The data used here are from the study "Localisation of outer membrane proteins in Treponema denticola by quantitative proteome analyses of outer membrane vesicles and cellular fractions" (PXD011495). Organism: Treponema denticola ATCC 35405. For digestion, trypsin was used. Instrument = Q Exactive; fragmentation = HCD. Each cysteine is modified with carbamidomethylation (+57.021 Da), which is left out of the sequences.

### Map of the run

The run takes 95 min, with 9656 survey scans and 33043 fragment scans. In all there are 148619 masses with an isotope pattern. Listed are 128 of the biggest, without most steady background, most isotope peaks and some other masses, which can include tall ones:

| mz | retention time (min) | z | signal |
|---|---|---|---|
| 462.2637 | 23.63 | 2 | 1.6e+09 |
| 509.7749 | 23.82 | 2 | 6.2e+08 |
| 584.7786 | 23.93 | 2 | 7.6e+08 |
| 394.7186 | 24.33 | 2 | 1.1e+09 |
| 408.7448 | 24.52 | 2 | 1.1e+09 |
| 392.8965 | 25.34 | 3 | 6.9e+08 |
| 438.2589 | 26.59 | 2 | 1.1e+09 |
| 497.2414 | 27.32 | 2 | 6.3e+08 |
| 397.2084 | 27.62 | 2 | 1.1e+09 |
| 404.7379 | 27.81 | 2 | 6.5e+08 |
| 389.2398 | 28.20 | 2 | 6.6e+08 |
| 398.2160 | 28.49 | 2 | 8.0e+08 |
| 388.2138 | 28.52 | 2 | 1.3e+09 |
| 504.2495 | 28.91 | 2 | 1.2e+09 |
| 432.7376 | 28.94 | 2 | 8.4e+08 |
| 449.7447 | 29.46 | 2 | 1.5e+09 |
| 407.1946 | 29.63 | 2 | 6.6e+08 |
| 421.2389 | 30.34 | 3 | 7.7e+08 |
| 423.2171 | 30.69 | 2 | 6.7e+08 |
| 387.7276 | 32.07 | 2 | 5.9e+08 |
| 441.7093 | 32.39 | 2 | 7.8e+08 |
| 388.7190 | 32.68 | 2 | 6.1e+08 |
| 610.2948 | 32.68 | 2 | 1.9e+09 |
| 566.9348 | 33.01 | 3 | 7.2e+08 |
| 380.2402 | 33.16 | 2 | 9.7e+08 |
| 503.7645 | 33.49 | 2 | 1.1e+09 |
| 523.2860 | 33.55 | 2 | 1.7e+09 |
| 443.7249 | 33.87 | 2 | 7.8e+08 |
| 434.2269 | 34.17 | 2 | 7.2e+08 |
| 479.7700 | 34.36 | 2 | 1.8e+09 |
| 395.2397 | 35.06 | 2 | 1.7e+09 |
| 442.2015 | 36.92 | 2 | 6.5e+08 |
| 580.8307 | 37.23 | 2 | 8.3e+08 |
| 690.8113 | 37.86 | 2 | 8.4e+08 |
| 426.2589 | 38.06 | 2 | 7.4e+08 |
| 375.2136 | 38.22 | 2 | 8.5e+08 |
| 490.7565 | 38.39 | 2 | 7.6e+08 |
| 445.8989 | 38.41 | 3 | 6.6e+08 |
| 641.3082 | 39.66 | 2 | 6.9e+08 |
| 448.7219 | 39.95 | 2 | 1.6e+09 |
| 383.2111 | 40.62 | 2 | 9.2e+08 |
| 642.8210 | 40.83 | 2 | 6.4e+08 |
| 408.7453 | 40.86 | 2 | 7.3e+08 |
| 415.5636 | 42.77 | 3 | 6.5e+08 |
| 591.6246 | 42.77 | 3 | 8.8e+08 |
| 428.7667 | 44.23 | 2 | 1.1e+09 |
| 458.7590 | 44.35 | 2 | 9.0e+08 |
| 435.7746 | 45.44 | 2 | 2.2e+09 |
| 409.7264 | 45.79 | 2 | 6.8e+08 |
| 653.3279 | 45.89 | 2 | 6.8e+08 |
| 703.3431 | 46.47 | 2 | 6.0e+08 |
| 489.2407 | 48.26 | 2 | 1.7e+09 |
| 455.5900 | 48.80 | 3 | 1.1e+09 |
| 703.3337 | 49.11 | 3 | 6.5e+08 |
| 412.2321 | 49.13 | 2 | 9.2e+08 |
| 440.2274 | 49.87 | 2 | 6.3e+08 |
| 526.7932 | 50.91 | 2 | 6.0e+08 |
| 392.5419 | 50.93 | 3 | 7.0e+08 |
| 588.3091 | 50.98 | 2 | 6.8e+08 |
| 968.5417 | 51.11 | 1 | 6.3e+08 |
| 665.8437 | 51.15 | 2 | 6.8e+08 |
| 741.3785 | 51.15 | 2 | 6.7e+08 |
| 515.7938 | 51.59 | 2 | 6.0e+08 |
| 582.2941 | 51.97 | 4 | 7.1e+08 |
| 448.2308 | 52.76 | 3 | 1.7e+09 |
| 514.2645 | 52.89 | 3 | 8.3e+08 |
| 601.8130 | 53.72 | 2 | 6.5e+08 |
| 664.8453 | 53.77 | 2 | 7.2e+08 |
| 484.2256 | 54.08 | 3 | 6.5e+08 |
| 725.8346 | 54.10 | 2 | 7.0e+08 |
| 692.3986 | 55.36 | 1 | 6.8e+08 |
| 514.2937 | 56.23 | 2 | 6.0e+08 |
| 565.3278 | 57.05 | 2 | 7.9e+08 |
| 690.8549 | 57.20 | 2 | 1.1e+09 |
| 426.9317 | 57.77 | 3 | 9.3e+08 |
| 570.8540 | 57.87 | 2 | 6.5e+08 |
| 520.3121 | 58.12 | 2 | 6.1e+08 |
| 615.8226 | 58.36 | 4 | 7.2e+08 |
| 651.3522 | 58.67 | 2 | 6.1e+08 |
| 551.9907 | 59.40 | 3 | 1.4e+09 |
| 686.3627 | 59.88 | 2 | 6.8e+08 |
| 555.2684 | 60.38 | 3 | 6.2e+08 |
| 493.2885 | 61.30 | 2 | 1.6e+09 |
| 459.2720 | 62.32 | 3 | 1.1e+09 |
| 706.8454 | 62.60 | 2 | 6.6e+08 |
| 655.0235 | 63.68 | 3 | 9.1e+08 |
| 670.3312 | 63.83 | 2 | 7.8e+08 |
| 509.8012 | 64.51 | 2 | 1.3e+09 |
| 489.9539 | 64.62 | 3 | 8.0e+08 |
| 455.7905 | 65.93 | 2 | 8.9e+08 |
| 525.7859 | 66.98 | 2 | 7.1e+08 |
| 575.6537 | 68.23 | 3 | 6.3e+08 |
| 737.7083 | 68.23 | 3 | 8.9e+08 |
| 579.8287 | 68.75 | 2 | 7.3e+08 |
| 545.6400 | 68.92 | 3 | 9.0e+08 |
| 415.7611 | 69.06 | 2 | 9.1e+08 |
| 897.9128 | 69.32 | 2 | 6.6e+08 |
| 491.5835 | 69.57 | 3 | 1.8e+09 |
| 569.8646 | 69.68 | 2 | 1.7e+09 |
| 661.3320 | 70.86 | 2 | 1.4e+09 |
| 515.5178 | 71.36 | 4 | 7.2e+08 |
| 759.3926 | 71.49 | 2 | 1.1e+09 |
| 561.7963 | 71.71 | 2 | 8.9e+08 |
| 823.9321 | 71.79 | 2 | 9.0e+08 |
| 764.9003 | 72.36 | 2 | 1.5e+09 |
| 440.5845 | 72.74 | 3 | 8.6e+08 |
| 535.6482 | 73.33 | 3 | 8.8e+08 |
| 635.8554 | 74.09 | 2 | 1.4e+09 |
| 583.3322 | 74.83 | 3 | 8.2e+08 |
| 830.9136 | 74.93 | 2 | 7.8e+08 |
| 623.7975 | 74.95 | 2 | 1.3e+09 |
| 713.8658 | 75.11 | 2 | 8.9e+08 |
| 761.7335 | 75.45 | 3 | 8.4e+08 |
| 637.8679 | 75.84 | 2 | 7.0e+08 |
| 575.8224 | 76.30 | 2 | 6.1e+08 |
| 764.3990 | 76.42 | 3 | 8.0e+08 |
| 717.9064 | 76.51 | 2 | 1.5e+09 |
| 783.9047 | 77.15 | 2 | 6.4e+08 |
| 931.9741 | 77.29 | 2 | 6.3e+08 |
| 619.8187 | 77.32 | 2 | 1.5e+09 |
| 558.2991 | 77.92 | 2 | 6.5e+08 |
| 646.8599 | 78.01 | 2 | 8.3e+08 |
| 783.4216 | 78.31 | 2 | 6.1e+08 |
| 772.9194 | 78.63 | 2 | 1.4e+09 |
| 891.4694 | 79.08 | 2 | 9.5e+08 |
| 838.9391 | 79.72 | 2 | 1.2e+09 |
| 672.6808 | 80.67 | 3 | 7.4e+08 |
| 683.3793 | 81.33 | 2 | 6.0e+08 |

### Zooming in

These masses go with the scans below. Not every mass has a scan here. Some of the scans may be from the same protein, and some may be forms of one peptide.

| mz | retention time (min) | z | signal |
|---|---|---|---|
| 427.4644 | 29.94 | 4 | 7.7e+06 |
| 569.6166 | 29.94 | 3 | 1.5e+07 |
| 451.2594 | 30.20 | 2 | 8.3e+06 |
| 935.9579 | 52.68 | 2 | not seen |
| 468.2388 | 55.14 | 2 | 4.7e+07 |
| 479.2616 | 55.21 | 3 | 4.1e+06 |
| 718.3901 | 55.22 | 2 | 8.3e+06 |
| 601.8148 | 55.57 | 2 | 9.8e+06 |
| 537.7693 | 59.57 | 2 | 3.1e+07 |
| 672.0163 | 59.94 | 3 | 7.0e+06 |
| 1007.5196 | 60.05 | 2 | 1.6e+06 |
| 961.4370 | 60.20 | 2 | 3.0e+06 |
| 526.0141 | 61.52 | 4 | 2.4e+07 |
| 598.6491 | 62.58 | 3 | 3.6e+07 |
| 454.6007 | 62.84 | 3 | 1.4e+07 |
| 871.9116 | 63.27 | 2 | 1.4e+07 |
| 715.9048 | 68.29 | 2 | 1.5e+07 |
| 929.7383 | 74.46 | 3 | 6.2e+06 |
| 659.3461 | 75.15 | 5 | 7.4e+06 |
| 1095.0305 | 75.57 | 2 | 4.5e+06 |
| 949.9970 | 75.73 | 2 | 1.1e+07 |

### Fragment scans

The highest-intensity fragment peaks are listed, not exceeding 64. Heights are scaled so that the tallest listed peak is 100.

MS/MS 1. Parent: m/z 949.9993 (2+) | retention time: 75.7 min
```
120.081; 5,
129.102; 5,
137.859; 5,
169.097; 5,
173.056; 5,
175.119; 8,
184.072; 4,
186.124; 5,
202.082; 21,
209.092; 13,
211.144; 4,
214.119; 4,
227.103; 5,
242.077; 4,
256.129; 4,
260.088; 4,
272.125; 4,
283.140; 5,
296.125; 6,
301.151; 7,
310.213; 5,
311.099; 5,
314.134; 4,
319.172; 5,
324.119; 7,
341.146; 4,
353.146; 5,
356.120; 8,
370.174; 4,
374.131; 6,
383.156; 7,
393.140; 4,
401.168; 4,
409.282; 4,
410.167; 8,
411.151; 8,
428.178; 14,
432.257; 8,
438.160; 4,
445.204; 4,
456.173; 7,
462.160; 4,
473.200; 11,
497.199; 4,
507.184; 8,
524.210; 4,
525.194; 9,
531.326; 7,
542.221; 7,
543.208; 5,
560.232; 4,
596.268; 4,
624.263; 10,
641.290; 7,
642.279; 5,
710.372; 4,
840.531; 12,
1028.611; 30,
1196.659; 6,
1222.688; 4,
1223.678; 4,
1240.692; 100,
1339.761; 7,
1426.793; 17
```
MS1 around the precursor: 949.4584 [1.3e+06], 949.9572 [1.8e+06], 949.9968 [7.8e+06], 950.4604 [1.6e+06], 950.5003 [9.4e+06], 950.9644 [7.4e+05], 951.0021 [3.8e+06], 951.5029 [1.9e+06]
Leading candidate: GDSNVSVPDSTPLVVLSGR (very strong)
Marked peaks: 173.056 is b2; 175.119 is y1; 184.072 is internal SN-18; 186.124 is internal NV-28; 202.082 is internal SN; 211.144 is internal PL; 214.119 is internal NV; 242.077 is b3-18; 260.088 is b3; 283.140 is internal SNV-18; 301.151 is internal SNV; 310.213 is internal PLV; 319.172 is y3; 356.120 is b4-18; 374.131 is b4; 401.168 is internal PDST; 409.282 is internal PLVV; 432.257 is y4; 445.204 is a5; 456.173 is b5-17; 473.200 is b5; 531.326 is y5; 542.221 is b6-18; 543.208 is b6-17; 560.232 is b6; 641.290 is b7-18; 642.279 is b7-17; 840.531 is y8; 1028.611 is y10; 1222.688 is y12-18; 1240.692 is y12; 1339.761 is y13; 1426.793 is y14

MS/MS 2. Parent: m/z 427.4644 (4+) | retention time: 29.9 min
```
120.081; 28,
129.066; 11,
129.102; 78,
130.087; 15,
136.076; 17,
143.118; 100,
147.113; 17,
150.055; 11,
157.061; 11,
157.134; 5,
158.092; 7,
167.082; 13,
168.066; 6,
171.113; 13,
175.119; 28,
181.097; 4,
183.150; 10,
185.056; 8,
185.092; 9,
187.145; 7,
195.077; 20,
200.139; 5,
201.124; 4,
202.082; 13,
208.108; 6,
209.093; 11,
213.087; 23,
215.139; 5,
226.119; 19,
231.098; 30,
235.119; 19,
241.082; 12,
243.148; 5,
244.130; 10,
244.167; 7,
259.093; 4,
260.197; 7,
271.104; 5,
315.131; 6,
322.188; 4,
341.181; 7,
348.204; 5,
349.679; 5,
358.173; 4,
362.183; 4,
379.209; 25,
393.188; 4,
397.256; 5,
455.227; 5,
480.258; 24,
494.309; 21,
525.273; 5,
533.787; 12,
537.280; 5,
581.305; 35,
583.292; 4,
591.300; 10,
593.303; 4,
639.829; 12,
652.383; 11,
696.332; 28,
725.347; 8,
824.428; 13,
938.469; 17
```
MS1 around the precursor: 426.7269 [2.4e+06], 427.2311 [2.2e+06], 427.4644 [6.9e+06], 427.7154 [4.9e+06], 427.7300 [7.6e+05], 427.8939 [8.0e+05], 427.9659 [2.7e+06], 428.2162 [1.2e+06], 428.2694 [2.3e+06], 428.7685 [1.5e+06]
Leading candidate: GLEEPDKNKDTTGFR (very strong)
Marked peaks: 120.081 is imm F; 143.118 is a2; 158.092 is y1-17; 171.113 is b2; 175.119 is y1; 185.092 is internal PD-28; 213.087 is internal PD; 231.098 is internal EE-28; 241.082 is internal EE-18; 244.130 is internal DK; 259.093 is internal EE; 322.188 is y2; 341.181 is internal PDK; 358.173 is internal DKN; 362.183 is y3-17; 379.209 is y3; 455.227 is internal PDKN; 480.258 is y4; 525.273 is y9-17^2+; 533.787 is y9^2+; 581.305 is y5; 591.300 is y10^2+; 639.829 is y11^2+; 696.332 is y6; 824.428 is y7; 938.469 is y8

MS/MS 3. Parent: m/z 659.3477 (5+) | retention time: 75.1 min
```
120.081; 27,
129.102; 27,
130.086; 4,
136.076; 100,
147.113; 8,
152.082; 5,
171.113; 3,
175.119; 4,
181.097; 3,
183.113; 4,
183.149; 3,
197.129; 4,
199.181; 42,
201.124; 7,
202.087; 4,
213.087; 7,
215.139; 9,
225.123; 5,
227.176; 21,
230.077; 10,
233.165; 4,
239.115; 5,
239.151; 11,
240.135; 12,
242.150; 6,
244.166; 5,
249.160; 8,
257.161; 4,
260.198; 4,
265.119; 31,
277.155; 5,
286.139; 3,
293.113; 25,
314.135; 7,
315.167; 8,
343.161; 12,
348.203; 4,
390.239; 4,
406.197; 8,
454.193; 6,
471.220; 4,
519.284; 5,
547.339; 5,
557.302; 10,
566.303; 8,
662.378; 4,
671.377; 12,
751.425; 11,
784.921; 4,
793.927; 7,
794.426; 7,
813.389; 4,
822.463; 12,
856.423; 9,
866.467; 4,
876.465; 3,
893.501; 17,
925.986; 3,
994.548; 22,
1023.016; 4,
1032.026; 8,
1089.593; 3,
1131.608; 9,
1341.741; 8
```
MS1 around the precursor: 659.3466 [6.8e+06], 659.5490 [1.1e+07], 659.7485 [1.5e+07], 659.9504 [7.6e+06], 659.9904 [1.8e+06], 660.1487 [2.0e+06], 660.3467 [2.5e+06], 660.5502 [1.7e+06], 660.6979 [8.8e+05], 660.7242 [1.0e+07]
Leading candidate: LLYELGGDIQKPDTYGSTPLHTAAGFFRPK (very strong)
Marked peaks: 120.081 is imm F; 129.102 is y1-18; 130.086 is y1-17; 136.076 is imm Y; 147.113 is y1; 171.113 is internal LG; 199.181 is a2; 213.087 is internal PD; 227.176 is b2; 230.077 is internal GGD; 239.115 is internal HT; 242.150 is internal IQ; 244.166 is y2; 249.160 is internal LY-28; 257.161 is internal QK; 265.119 is internal TY; 277.155 is internal LY; 286.139 is internal GDI; 293.113 is internal YE; 314.135 is internal PDT; 343.161 is internal LGGD; 348.203 is internal PLH; 390.239 is b3; 406.197 is internal LYE; 519.284 is b4; 547.339 is y4; 557.302 is y10-18^2+; 566.303 is y10^2+; 671.377 is y12^2+; 751.425 is y6; 784.921 is y15-18^2+; 793.927 is y15^2+; 794.426 is y15^2+ M+1; 822.463 is y7; 893.501 is y8; 925.986 is y17^2+; 994.548 is y9; 1023.016 is y19-18^2+; 1032.026 is y19^2+; 1131.608 is y10; 1341.741 is y12

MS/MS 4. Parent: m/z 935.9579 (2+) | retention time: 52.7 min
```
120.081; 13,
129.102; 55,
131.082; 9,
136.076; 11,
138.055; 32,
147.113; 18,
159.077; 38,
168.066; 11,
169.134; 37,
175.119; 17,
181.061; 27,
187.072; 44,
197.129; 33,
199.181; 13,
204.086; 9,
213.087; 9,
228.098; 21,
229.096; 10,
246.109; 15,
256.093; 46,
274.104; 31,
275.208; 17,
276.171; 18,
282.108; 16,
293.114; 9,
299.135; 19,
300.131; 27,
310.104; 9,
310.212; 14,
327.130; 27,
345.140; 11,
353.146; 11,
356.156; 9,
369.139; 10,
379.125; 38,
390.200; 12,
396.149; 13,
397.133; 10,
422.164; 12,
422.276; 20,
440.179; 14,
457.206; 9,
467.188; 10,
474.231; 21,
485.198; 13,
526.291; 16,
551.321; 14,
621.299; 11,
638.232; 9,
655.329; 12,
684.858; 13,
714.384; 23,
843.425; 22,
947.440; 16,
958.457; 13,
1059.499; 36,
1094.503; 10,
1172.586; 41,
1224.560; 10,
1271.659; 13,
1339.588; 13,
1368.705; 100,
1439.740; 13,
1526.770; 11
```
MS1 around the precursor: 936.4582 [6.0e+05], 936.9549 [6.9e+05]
Leading candidate: GESASAPVLTDEYEFKK (very strong)
Marked peaks: 120.081 is imm F; 129.102 is y1-18; 136.076 is imm Y; 147.113 is y1; 159.077 is a2; 169.134 is internal PV-28; 187.072 is b2; 197.129 is internal PV; 246.109 is a3; 256.093 is b3-18; 274.104 is b3; 275.208 is y2; 276.171 is internal FK; 293.114 is internal EY; 310.212 is internal PVL; 327.130 is b4-18; 345.140 is b4; 422.276 is y3; 440.179 is internal YEF; 485.198 is b6-18; 526.291 is internal PVLTD; 551.321 is y4; 655.329 is internal PVLTDE; 684.858 is y11^2+; 714.384 is y5; 843.425 is y6; 958.457 is y7; 1059.499 is y8; 1172.586 is y9; 1271.659 is y10; 1368.705 is y11; 1439.740 is y12; 1526.770 is y13

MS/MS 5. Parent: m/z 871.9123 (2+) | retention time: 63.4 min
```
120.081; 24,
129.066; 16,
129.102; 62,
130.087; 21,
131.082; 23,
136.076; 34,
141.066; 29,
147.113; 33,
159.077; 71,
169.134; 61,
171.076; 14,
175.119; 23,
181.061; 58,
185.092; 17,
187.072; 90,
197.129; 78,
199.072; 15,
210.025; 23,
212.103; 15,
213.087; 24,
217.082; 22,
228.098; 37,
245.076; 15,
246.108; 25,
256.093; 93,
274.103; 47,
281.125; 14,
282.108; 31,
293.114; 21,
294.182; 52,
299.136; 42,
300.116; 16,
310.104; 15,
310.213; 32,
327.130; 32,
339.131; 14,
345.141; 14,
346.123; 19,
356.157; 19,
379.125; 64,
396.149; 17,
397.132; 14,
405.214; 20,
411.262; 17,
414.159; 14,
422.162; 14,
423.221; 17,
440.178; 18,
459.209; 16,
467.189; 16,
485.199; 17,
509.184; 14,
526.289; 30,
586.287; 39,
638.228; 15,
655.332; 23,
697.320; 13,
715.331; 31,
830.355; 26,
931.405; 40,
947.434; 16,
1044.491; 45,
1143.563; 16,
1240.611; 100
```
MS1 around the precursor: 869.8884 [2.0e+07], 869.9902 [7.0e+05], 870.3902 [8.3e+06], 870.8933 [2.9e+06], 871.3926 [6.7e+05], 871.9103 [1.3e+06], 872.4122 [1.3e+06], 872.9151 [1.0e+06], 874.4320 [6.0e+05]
Relative to scan 4, the neutral mass is about 128.09 Da lighter. Shared peaks include that scan's b2, b3, b4 and y1. Shifted by that mass: scan 4's y3 to 294.182 (y2 here), y4 to 423.221 (y3 here), y5 to 586.287 (y4 here), y6 to 715.331 (y5 here), y7 to 830.355 (y6 here).
Leading candidate: GESASAPVLTDEYEFK (very strong)
Marked peaks: 120.081 is imm F; 129.102 is y1-18; 130.087 is y1-17; 136.076 is imm Y; 147.113 is y1; 159.077 is a2; 169.134 is internal PV-28; 187.072 is b2; 197.129 is internal PV; 199.072 is internal ES-18; 217.082 is internal ES; 245.076 is internal DE; 246.108 is a3; 256.093 is b3-18; 274.103 is b3; 293.114 is internal EY; 294.182 is y2; 310.213 is internal PVL; 327.130 is b4-18; 345.141 is b4; 346.123 is internal TDE; 405.214 is y3-18; 411.262 is internal PVLT; 414.159 is b5-18; 423.221 is y3; 459.209 is internal LTDE; 485.199 is b6-18; 526.289 is internal PVLTD; 586.287 is y4; 655.332 is internal PVLTDE; 697.320 is y5-18; 715.331 is y5; 830.355 is y6; 931.405 is y7; 1044.491 is y8; 1143.563 is y9; 1240.611 is y10

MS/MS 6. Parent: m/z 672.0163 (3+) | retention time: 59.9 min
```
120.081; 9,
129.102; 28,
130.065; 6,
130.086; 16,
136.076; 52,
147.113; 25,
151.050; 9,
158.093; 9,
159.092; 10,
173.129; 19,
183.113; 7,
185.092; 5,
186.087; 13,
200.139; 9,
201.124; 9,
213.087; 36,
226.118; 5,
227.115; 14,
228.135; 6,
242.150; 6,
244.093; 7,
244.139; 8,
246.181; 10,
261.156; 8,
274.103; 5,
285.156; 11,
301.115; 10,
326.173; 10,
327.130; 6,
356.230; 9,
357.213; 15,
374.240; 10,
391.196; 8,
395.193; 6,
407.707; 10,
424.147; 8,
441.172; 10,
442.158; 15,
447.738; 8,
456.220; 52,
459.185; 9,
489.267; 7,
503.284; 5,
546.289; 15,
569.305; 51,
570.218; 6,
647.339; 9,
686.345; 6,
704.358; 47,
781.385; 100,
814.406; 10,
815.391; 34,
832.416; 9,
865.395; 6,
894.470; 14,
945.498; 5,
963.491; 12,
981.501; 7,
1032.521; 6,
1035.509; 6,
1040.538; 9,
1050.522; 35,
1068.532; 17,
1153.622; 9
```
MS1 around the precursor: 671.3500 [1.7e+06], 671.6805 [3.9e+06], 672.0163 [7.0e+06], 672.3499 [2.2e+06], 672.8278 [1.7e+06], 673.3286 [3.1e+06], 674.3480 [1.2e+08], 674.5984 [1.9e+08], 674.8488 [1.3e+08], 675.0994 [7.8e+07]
Leading candidate: SRPDLPDLSSIQGTGDQVK as its M+1 isotope (very strong)
Marked peaks: 129.102 is y1-18; 130.086 is y1-17; 147.113 is y1; 158.093 is internal QG-28; 173.129 is internal LS-28; 183.113 is internal LS-18; 185.092 is internal PD-28; 186.087 is internal QG; 200.139 is internal QV-28; 201.124 is internal LS; 213.087 is internal PD; 227.115 is b2-17; 228.135 is internal QV; 242.150 is internal IQ; 244.093 is internal DQ; 244.139 is b2; 246.181 is y2; 274.103 is internal TGD; 285.156 is b5^2+; 301.115 is internal GDQ; 326.173 is internal PDL; 356.230 is y3-18; 357.213 is y3-17; 374.240 is y3; 391.196 is b7^2+; 407.707 is y8-18^2+; 447.738 is b8^2+; 456.220 is b4; 489.267 is y4; 546.289 is y5; 569.305 is b5; 647.339 is y6; 686.345 is y7-18; 704.358 is y7; 781.385 is b7; 814.406 is y8-18; 815.391 is y8-17; 832.416 is y8; 894.470 is b8; 945.498 is y9; 981.501 is b9; 1040.538 is a10; 1050.522 is b10-18; 1068.532 is b10

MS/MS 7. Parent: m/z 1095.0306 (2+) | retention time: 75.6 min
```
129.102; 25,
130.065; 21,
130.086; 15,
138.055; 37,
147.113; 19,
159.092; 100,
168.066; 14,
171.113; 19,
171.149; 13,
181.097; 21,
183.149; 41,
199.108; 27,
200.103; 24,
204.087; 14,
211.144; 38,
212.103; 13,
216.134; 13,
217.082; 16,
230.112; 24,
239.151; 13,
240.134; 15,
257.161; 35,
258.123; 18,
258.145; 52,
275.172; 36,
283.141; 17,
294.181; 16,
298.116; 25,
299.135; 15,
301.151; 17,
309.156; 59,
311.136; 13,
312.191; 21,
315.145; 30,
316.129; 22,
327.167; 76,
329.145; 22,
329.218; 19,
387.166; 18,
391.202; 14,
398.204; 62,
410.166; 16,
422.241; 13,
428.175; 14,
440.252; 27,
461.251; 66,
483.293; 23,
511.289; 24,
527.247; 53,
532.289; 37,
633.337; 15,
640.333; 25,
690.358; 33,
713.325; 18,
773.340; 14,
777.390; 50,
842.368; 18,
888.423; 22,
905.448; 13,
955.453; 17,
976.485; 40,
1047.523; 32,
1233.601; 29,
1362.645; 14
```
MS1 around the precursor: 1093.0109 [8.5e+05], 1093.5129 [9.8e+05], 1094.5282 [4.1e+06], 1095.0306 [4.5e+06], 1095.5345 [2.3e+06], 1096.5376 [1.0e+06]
Leading candidate: LPTQAEWEWAAQSGTAWQK as its M+1 isotope (very strong)
Marked peaks: 129.102 is y1-18; 130.086 is y1-17; 147.113 is y1; 159.092 is imm W; 171.113 is internal PT-28; 181.097 is internal PT-18; 183.149 is a2; 199.108 is internal PT; 200.103 is internal QA; 211.144 is b2; 212.103 is internal TQ-18; 230.112 is internal TQ; 257.161 is y2-18; 258.123 is internal WA; 258.145 is y2-17; 275.172 is y2; 283.141 is internal TQA-18; 294.181 is b3-18; 301.151 is internal TQA; 309.156 is internal PTQ-18; 311.136 is internal QAE-18; 312.191 is b3; 315.145 is internal WQ; 316.129 is internal EW; 327.167 is internal PTQ; 329.145 is internal QAE; 387.166 is internal AEW; 398.204 is internal PTQA; 422.241 is b4-18; 440.252 is b4; 461.251 is y3; 483.293 is a5; 511.289 is b5; 527.247 is internal PTQAE; 532.289 is y4; 633.337 is y5; 640.333 is b6; 690.358 is y6; 713.325 is internal PTQAEW; 777.390 is y7; 888.423 is y8-17; 905.448 is y8; 955.453 is b8; 976.485 is y9; 1047.523 is y10; 1233.601 is y11; 1362.645 is y12

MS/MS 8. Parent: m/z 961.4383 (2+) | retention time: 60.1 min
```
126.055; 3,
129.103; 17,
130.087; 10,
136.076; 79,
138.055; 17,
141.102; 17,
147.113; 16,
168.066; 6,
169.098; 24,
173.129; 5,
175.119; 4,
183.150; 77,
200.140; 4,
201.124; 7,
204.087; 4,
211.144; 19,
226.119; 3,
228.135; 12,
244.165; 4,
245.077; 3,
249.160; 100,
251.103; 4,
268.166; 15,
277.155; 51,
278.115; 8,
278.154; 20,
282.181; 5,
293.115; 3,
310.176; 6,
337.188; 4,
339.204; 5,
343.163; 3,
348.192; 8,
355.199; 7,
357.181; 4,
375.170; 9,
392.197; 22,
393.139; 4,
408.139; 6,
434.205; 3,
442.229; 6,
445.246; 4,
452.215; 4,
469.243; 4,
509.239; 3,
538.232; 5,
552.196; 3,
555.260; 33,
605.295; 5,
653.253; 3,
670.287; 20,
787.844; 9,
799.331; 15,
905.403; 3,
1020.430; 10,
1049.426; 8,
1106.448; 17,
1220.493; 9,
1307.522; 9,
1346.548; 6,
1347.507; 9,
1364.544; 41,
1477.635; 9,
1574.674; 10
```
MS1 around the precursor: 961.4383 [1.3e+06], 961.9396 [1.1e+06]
Leading candidate: YIAPIGSNGSYEDYNMK (very strong)
Marked peaks: 129.103 is y1-18; 130.087 is y1-17; 136.076 is imm Y; 141.102 is internal AP-28; 147.113 is y1; 169.098 is internal AP; 183.150 is internal PI-28; 211.144 is internal PI; 245.077 is internal ED; 249.160 is a2; 251.103 is internal SY; 268.166 is internal PIG; 277.155 is b2; 278.115 is internal YN; 278.154 is y2; 282.181 is internal IAP; 293.115 is internal YE; 339.204 is internal APIG; 348.192 is b3; 355.199 is internal PIGS; 375.170 is y3-17; 392.197 is y3; 393.139 is internal DYN; 408.139 is internal YED; 445.246 is b4; 469.243 is internal PIGSN; 538.232 is y4-17; 555.260 is y4; 670.287 is y5; 787.844 is y14^2+; 799.331 is y6; 1049.426 is y8; 1106.448 is y9; 1220.493 is y10; 1307.522 is y11; 1347.507 is y12-17; 1364.544 is y12; 1477.635 is y13; 1574.674 is y14

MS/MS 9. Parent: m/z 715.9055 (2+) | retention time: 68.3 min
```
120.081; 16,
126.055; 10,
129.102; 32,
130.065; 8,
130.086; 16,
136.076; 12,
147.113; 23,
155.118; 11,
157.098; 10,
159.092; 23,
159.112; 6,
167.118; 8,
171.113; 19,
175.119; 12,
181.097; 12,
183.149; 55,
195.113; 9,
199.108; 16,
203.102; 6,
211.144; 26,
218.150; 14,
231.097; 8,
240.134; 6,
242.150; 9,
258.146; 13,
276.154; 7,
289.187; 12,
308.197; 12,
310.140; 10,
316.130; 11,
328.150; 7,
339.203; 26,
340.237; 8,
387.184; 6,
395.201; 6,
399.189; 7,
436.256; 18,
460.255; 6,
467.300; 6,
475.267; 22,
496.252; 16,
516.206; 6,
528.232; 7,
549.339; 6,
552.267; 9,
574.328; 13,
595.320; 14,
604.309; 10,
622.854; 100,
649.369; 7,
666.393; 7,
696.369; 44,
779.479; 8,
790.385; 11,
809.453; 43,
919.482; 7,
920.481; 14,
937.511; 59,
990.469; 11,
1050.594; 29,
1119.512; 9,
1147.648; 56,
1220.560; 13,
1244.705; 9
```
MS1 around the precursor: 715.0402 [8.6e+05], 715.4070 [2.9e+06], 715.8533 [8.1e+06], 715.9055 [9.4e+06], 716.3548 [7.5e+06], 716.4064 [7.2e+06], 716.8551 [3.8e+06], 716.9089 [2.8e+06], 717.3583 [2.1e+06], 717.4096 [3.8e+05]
Leading candidate: VSPPIQLTVTYGR (very strong)
Marked peaks: 136.076 is imm Y; 159.112 is a2; 167.118 is internal PP-28; 175.119 is y1; 195.113 is internal PP; 242.150 is internal IQ; 308.197 is internal PPI; 339.203 is internal PIQ; 395.201 is y3; 436.256 is internal PPIQ; 460.255 is y8-18^2+; 496.252 is y4; 549.339 is internal PPIQL; 574.328 is y10^2+; 595.320 is y5; 622.854 is y11^2+; 696.369 is y6; 809.453 is y7; 920.481 is y8-17; 937.511 is y8; 1050.594 is y9; 1147.648 is y10; 1244.705 is y11
Apparently also in the isolation window: LPTEAEWEWAAK, charge 2, m/z 715.85; its peaks: 147.113 is y1; 211.144 is b2; 218.150 is y2; 289.187 is y3; 475.267 is y4; 604.309 is y5; 790.385 is y6; 990.469 is y8; 1119.512 is y9; 1220.560 is y10

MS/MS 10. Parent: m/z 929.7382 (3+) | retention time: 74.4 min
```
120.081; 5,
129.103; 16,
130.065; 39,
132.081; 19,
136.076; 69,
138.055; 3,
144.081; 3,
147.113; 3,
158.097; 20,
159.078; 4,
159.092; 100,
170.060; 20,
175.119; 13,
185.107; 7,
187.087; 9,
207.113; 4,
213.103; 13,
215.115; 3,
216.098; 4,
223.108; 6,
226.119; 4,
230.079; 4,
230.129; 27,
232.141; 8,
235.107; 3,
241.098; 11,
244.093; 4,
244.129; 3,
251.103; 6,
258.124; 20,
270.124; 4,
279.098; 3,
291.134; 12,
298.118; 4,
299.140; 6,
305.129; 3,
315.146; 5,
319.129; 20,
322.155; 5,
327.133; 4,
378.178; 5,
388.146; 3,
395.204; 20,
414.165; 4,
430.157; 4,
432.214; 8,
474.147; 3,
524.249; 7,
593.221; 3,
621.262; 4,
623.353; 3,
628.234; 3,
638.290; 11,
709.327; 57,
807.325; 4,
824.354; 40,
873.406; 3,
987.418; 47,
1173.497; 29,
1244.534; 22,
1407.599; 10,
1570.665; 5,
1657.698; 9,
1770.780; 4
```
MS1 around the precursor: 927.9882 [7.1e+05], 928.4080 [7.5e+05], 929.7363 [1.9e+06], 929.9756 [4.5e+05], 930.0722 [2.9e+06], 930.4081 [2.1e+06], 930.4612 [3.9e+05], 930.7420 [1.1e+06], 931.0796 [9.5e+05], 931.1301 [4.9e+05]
Leading candidate: WAGTNDEDKLSYYAWYDANEYGR (very strong)
Marked peaks: 136.076 is imm Y; 159.078 is internal GT; 159.092 is imm W; 175.119 is y1; 207.113 is internal YA-28; 215.115 is y2-17; 216.098 is internal TN; 223.108 is internal SY-28; 230.079 is internal ND; 230.129 is a2; 232.141 is y2; 235.107 is internal YA; 244.093 is internal NE; 244.129 is internal DK; 251.103 is internal SY; 258.124 is b2; 279.098 is internal YD; 299.140 is internal YY-28; 315.146 is b3; 327.133 is internal YY; 378.178 is y3-17; 388.146 is internal GTND; 395.204 is y3; 414.165 is internal SYY; 430.157 is internal DANE; 474.147 is internal NDED; 524.249 is y4; 621.262 is y5-17; 628.234 is b6-17; 638.290 is y5; 709.327 is y6; 807.325 is y7-17; 824.354 is y7; 987.418 is y8; 1173.497 is y9; 1244.534 is y10; 1407.599 is y11; 1570.665 is y12; 1657.698 is y13; 1770.780 is y14

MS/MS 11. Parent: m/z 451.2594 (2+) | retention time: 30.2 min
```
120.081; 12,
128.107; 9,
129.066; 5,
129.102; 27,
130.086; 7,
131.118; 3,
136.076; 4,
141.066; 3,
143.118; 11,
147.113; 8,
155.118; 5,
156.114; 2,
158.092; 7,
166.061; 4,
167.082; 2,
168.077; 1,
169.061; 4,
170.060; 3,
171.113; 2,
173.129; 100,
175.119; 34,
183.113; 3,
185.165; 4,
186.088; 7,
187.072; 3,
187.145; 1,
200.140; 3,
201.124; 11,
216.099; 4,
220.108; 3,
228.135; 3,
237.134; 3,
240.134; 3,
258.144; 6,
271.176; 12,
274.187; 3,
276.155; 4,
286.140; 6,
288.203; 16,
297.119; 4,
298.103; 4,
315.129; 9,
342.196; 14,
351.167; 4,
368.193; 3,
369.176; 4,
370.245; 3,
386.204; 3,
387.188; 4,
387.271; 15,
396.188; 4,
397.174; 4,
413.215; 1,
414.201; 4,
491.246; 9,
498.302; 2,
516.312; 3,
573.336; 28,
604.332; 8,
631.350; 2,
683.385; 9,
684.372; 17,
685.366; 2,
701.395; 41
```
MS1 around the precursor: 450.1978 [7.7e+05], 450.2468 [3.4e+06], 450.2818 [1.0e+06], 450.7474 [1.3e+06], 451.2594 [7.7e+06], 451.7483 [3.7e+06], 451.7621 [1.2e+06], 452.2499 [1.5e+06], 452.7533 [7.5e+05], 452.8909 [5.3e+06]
Leading candidate: TVQGEVIR (very strong)
Marked peaks: 158.092 is y1-17; 169.061 is internal GE-18; 173.129 is a2; 175.119 is y1; 183.113 is b2-18; 186.088 is internal QG; 187.072 is internal GE; 200.140 is internal VQ-28; 201.124 is b2; 228.135 is internal VQ; 271.176 is y2-17; 286.140 is internal GEV; 288.203 is y2; 297.119 is internal QGE-18; 315.129 is internal QGE; 342.196 is y6-18^2+; 368.193 is b4-18; 369.176 is b4-17; 370.245 is y3-17; 386.204 is b4; 387.271 is y3; 414.201 is internal VQGE; 498.302 is y4-18; 516.312 is y4; 573.336 is y5; 683.385 is y6-18; 684.372 is y6-17; 701.395 is y6

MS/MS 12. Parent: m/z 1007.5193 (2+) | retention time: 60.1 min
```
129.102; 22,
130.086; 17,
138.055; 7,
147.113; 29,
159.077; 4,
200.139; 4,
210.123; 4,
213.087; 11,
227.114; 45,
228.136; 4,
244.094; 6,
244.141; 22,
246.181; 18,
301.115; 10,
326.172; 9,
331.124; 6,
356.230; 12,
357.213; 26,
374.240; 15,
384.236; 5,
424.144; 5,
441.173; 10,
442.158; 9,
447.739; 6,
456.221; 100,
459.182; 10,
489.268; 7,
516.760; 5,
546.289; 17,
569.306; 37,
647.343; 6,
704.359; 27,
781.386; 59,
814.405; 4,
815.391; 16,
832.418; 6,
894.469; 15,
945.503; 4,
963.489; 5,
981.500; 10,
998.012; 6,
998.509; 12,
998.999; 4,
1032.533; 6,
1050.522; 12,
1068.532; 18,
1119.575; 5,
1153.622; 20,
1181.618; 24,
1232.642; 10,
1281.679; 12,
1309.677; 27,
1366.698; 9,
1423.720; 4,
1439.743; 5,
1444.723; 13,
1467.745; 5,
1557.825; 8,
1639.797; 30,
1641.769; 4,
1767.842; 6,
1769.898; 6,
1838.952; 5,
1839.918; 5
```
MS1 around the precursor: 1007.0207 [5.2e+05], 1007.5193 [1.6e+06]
Leading candidate: SRPDLPDLSSIQGTGDQVK as its M+1 isotope (very strong)
Marked peaks: 129.102 is y1-18; 130.086 is y1-17; 147.113 is y1; 159.077 is internal GT; 200.139 is internal QV-28; 213.087 is internal PD; 227.114 is b2-17; 228.136 is internal QV; 244.094 is internal DQ; 244.141 is b2; 246.181 is y2; 301.115 is internal GDQ; 326.172 is internal PDL; 331.124 is internal GTGD; 356.230 is y3-18; 357.213 is y3-17; 374.240 is y3; 456.221 is b4; 489.268 is y4; 546.289 is y5; 569.306 is b5; 647.343 is y6; 704.359 is y7; 781.386 is b7; 814.405 is y8-18; 815.391 is y8-17; 832.418 is y8; 894.469 is b8; 945.503 is y9; 981.500 is b9; 998.012 is precursor-18^2+; 998.509 is precursor-17^2+; 1032.533 is y10; 1050.522 is b10-18; 1068.532 is b10; 1119.575 is y11; 1153.622 is a11; 1181.618 is b11; 1232.642 is y12; 1281.679 is a12; 1309.677 is b12; 1366.698 is b13; 1439.743 is a14; 1444.723 is y14; 1467.745 is b14; 1557.825 is y15; 1639.797 is b16; 1767.842 is b17; 1769.898 is y17

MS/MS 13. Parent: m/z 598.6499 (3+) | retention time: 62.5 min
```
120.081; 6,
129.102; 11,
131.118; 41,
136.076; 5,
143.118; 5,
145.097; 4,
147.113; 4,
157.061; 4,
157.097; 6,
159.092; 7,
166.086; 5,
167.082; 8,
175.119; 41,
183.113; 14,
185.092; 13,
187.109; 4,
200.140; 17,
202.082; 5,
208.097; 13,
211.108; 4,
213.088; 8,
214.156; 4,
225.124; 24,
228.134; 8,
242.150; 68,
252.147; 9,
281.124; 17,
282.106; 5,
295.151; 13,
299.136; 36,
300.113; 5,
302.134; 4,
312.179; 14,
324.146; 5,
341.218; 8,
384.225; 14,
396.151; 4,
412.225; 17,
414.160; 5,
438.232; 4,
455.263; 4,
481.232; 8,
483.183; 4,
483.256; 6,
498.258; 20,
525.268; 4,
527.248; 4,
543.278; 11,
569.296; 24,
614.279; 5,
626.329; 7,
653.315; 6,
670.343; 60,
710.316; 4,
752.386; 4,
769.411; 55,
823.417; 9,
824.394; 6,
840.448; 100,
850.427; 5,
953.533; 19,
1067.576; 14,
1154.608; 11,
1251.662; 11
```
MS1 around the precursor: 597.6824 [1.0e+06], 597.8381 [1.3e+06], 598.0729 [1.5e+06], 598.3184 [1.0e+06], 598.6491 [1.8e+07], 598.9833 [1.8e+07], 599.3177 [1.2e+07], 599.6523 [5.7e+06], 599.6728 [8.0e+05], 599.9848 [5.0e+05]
Leading candidate: IQVSDPSNIAVTAWHR (very strong)
Marked peaks: 157.097 is internal PS-28; 159.092 is imm W; 167.082 is internal PS-18; 175.119 is y1; 185.092 is internal PS; 187.109 is internal VS; 200.140 is internal QV-28; 202.082 is internal SN; 213.088 is internal DP; 214.156 is a2; 225.124 is b2-17; 228.134 is internal QV; 242.150 is b2; 281.124 is internal PSN-18; 295.151 is y2-17; 299.136 is internal PSN; 302.134 is internal VSD; 312.179 is y2; 324.146 is internal WH; 341.218 is b3; 414.160 is internal DPSN; 481.232 is y3-17; 483.256 is internal PSNIA; 498.258 is y3; 525.268 is b5-18; 543.278 is b5; 569.296 is y4; 626.329 is y11^2+; 653.315 is y5-17; 670.343 is y5; 752.386 is y6-17; 769.411 is y6; 823.417 is y7-17; 840.448 is y7; 953.533 is y8; 1067.576 is y9; 1154.608 is y10; 1251.662 is y11

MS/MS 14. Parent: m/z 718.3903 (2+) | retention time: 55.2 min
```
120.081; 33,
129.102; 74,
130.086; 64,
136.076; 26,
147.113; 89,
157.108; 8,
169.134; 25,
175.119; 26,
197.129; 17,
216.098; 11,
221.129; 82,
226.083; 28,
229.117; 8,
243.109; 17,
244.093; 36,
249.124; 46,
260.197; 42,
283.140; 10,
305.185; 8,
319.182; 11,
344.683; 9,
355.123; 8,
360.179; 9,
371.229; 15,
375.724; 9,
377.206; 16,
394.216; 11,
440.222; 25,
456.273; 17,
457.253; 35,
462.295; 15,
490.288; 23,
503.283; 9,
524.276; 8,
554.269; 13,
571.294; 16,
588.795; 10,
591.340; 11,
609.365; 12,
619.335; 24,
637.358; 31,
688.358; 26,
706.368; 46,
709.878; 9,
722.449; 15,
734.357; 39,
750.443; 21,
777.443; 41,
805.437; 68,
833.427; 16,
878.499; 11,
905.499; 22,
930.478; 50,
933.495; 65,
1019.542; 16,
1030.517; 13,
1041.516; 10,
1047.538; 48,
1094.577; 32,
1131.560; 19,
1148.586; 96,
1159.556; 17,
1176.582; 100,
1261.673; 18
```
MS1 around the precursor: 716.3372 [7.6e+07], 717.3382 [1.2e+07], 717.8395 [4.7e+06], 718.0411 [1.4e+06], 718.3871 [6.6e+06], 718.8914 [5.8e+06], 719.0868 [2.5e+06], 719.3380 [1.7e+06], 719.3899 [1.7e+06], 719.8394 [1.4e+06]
Leading candidate: RLWYSVQNEIK (very strong)
Marked peaks: 129.102 is y1-18; 130.086 is y1-17; 136.076 is imm Y; 147.113 is y1; 216.098 is internal NE-28; 226.083 is internal NE-18; 243.109 is internal QN; 244.093 is internal NE; 260.197 is y2; 344.683 is b5-18^2+; 371.229 is y3-18; 394.216 is b6-18^2+; 456.273 is b3; 503.283 is y4; 524.276 is b8^2+; 588.795 is b9^2+; 591.340 is a4; 619.335 is b4; 688.358 is b5-18; 706.368 is b5; 709.878 is precursor-17^2+; 777.443 is a6; 805.437 is b6; 905.499 is a7; 933.495 is b7; 1019.542 is a8; 1030.517 is b8-17; 1047.538 is b8; 1148.586 is a9; 1159.556 is b9-17; 1176.582 is b9

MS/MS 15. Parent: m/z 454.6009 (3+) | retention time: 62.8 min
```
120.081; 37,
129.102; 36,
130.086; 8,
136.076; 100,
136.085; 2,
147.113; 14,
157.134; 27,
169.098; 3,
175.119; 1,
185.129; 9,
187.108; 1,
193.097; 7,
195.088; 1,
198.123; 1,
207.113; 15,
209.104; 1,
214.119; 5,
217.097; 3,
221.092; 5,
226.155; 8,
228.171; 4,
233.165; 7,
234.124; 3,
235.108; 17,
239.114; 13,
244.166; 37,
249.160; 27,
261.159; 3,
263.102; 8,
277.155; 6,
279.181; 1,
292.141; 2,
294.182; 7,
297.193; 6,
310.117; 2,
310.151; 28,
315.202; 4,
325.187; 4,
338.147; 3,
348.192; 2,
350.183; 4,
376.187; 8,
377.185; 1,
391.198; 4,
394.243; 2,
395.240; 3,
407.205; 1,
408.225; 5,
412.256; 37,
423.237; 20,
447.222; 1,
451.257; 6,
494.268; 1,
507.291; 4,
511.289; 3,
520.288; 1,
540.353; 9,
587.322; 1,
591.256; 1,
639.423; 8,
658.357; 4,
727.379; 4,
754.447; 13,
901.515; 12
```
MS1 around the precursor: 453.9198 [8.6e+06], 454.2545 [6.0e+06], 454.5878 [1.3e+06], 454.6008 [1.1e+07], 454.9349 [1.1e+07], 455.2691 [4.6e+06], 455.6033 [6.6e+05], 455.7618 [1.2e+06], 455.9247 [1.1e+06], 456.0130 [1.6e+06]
Leading candidate: LYALFDVKPAPK (very strong)
Marked peaks: 120.081 is imm F; 129.102 is y1-18; 130.086 is y1-17; 136.076 is imm Y; 147.113 is y1; 157.134 is internal AL-28; 169.098 is internal PA; 185.129 is internal AL; 207.113 is internal YA-28; 226.155 is y2-18; 228.171 is internal VK; 233.165 is internal LF-28; 235.108 is internal YA; 244.166 is y2; 249.160 is a2; 261.159 is internal LF; 263.102 is internal FD; 277.155 is b2; 297.193 is y3-18; 315.202 is y3; 348.192 is b3; 376.187 is internal LFD; 394.243 is y4-18; 412.256 is y4; 447.222 is internal ALFD; 451.257 is y8^2+; 540.353 is y5; 639.423 is y6; 754.447 is y7; 901.515 is y8
Apparently also in the isolation window: THALPLGYVNFK, charge 3, m/z 453.92; its peaks: 239.114 is b2; 294.182 is y2; 310.151 is b3; 408.225 is y3; 423.237 is b4; 507.291 is y4; 520.288 is b5; 727.379 is y6

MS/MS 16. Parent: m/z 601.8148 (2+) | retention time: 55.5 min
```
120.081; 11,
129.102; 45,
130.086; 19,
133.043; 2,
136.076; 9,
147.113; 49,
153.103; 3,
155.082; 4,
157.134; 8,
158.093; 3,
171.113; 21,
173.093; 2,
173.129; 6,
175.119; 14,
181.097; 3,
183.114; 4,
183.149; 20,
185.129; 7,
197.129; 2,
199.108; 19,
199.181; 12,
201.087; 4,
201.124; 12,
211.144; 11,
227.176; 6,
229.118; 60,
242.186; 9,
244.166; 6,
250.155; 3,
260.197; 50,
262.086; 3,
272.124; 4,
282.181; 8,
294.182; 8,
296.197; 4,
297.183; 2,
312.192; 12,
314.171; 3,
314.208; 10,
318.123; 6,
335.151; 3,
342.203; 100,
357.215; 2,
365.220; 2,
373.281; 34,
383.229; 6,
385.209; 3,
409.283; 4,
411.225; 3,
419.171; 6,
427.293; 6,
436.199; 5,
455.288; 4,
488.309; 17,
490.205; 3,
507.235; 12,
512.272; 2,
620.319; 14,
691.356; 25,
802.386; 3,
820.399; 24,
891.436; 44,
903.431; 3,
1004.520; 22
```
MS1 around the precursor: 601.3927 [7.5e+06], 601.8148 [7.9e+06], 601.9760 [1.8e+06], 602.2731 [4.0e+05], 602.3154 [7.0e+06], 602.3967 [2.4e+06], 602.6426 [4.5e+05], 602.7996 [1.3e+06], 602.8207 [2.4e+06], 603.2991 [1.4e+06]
Leading candidate: TPLAEALATCR (very strong)
Marked peaks: 133.043 is imm C(cam); 158.093 is y1-17; 171.113 is a2; 175.119 is y1; 181.097 is b2-18; 199.108 is b2; 272.124 is internal AEA; 282.181 is internal PLA; 294.182 is b3-18; 312.192 is b3; 314.171 is internal LAE; 318.123 is y2-17; 335.151 is y2; 357.215 is internal ALAT; 365.220 is b4-18; 383.229 is b4; 385.209 is internal LAEA; 411.225 is internal PLAE; 419.171 is y3-17; 436.199 is y3; 490.205 is y4-17; 507.235 is y4; 512.272 is b5; 620.319 is y5; 691.356 is y6; 802.386 is y7-18; 820.399 is y7; 891.436 is y8; 1004.520 is y9

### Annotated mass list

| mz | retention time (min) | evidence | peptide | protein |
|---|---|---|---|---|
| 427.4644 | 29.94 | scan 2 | GLEEPDKNKDTTGFR | Sulfatase-modifying factor enzyme-like domain-containing protein (Q73J62) |
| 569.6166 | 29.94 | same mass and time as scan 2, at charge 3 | GLEEPDKNKDTTGFR | Sulfatase-modifying factor enzyme-like domain-containing protein (Q73J62) |
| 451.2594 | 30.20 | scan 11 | TVQGEVIR | Ankyrin repeat protein (Q73QE1) |
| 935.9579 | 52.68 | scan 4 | GESASAPVLTDEYEFKK | Sulfatase-modifying factor enzyme-like domain-containing protein (Q73J62) |
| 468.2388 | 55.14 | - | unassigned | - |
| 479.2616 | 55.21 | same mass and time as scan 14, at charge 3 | RLWYSVQNEIK | Sulfatase-modifying factor enzyme-like domain-containing protein (Q73J62) |
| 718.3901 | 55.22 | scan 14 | RLWYSVQNEIK | Sulfatase-modifying factor enzyme-like domain-containing protein (Q73J62) |
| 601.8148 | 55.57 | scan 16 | TPLAEALATCR | Ankyrin repeat protein (Q73QE1) |
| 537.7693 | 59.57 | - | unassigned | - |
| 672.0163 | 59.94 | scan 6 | SRPDLPDLSSIQGTGDQVK as its M+1 isotope | Sulfatase-modifying factor enzyme-like domain-containing protein (Q73J62) |
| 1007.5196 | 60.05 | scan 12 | SRPDLPDLSSIQGTGDQVK as its M+1 isotope | Sulfatase-modifying factor enzyme-like domain-containing protein (Q73J62) |
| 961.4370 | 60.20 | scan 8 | YIAPIGSNGSYEDYNMK | Sulfatase-modifying factor enzyme-like domain-containing protein (Q73J62) |
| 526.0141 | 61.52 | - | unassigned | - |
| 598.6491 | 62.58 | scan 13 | IQVSDPSNIAVTAWHR | Sulfatase-modifying factor enzyme-like domain-containing protein (Q73J62) |
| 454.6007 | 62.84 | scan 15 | LYALFDVKPAPK | Ankyrin repeat protein (Q73QE1) |
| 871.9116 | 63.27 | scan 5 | GESASAPVLTDEYEFK | Sulfatase-modifying factor enzyme-like domain-containing protein (Q73J62) |
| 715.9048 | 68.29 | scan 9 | VSPPIQLTVTYGR | Sulfatase-modifying factor enzyme-like domain-containing protein (Q73J62) |
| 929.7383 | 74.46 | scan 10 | WAGTNDEDKLSYYAWYDANEYGR | Sulfatase-modifying factor enzyme-like domain-containing protein (Q73J62) |
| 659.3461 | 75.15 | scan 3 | LLYELGGDIQKPDTYGSTPLHTAAGFFRPK | Ankyrin repeat protein (Q73QE1) |
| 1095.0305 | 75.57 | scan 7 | LPTQAEWEWAAQSGTAWQK as its M+1 isotope | Sulfatase-modifying factor enzyme-like domain-containing protein (Q73J62) |
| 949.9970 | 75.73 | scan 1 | GDSNVSVPDSTPLVVLSGR | Sulfatase-modifying factor enzyme-like domain-containing protein (Q73J62) |

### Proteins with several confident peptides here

- Scans 1, 2, 4, 5, 6, 7, 8, 9, 10, 12, 13 and 14: 11 peptides of Sulfatase-modifying factor enzyme-like domain-containing protein (TDE_2714, Q73J62). These scans cover residues 32-50, 134-152, 165-197, 292-304, 321-331, 387-403, 532-573 and 642-656 of its 663 residues.
- Scans 3, 11, 15 and 16: 4 peptides of Ankyrin repeat protein (TDE_0502, Q73QE1). These scans cover residues 90-119, 140-150, 208-219 and 256-263 of its 354 residues.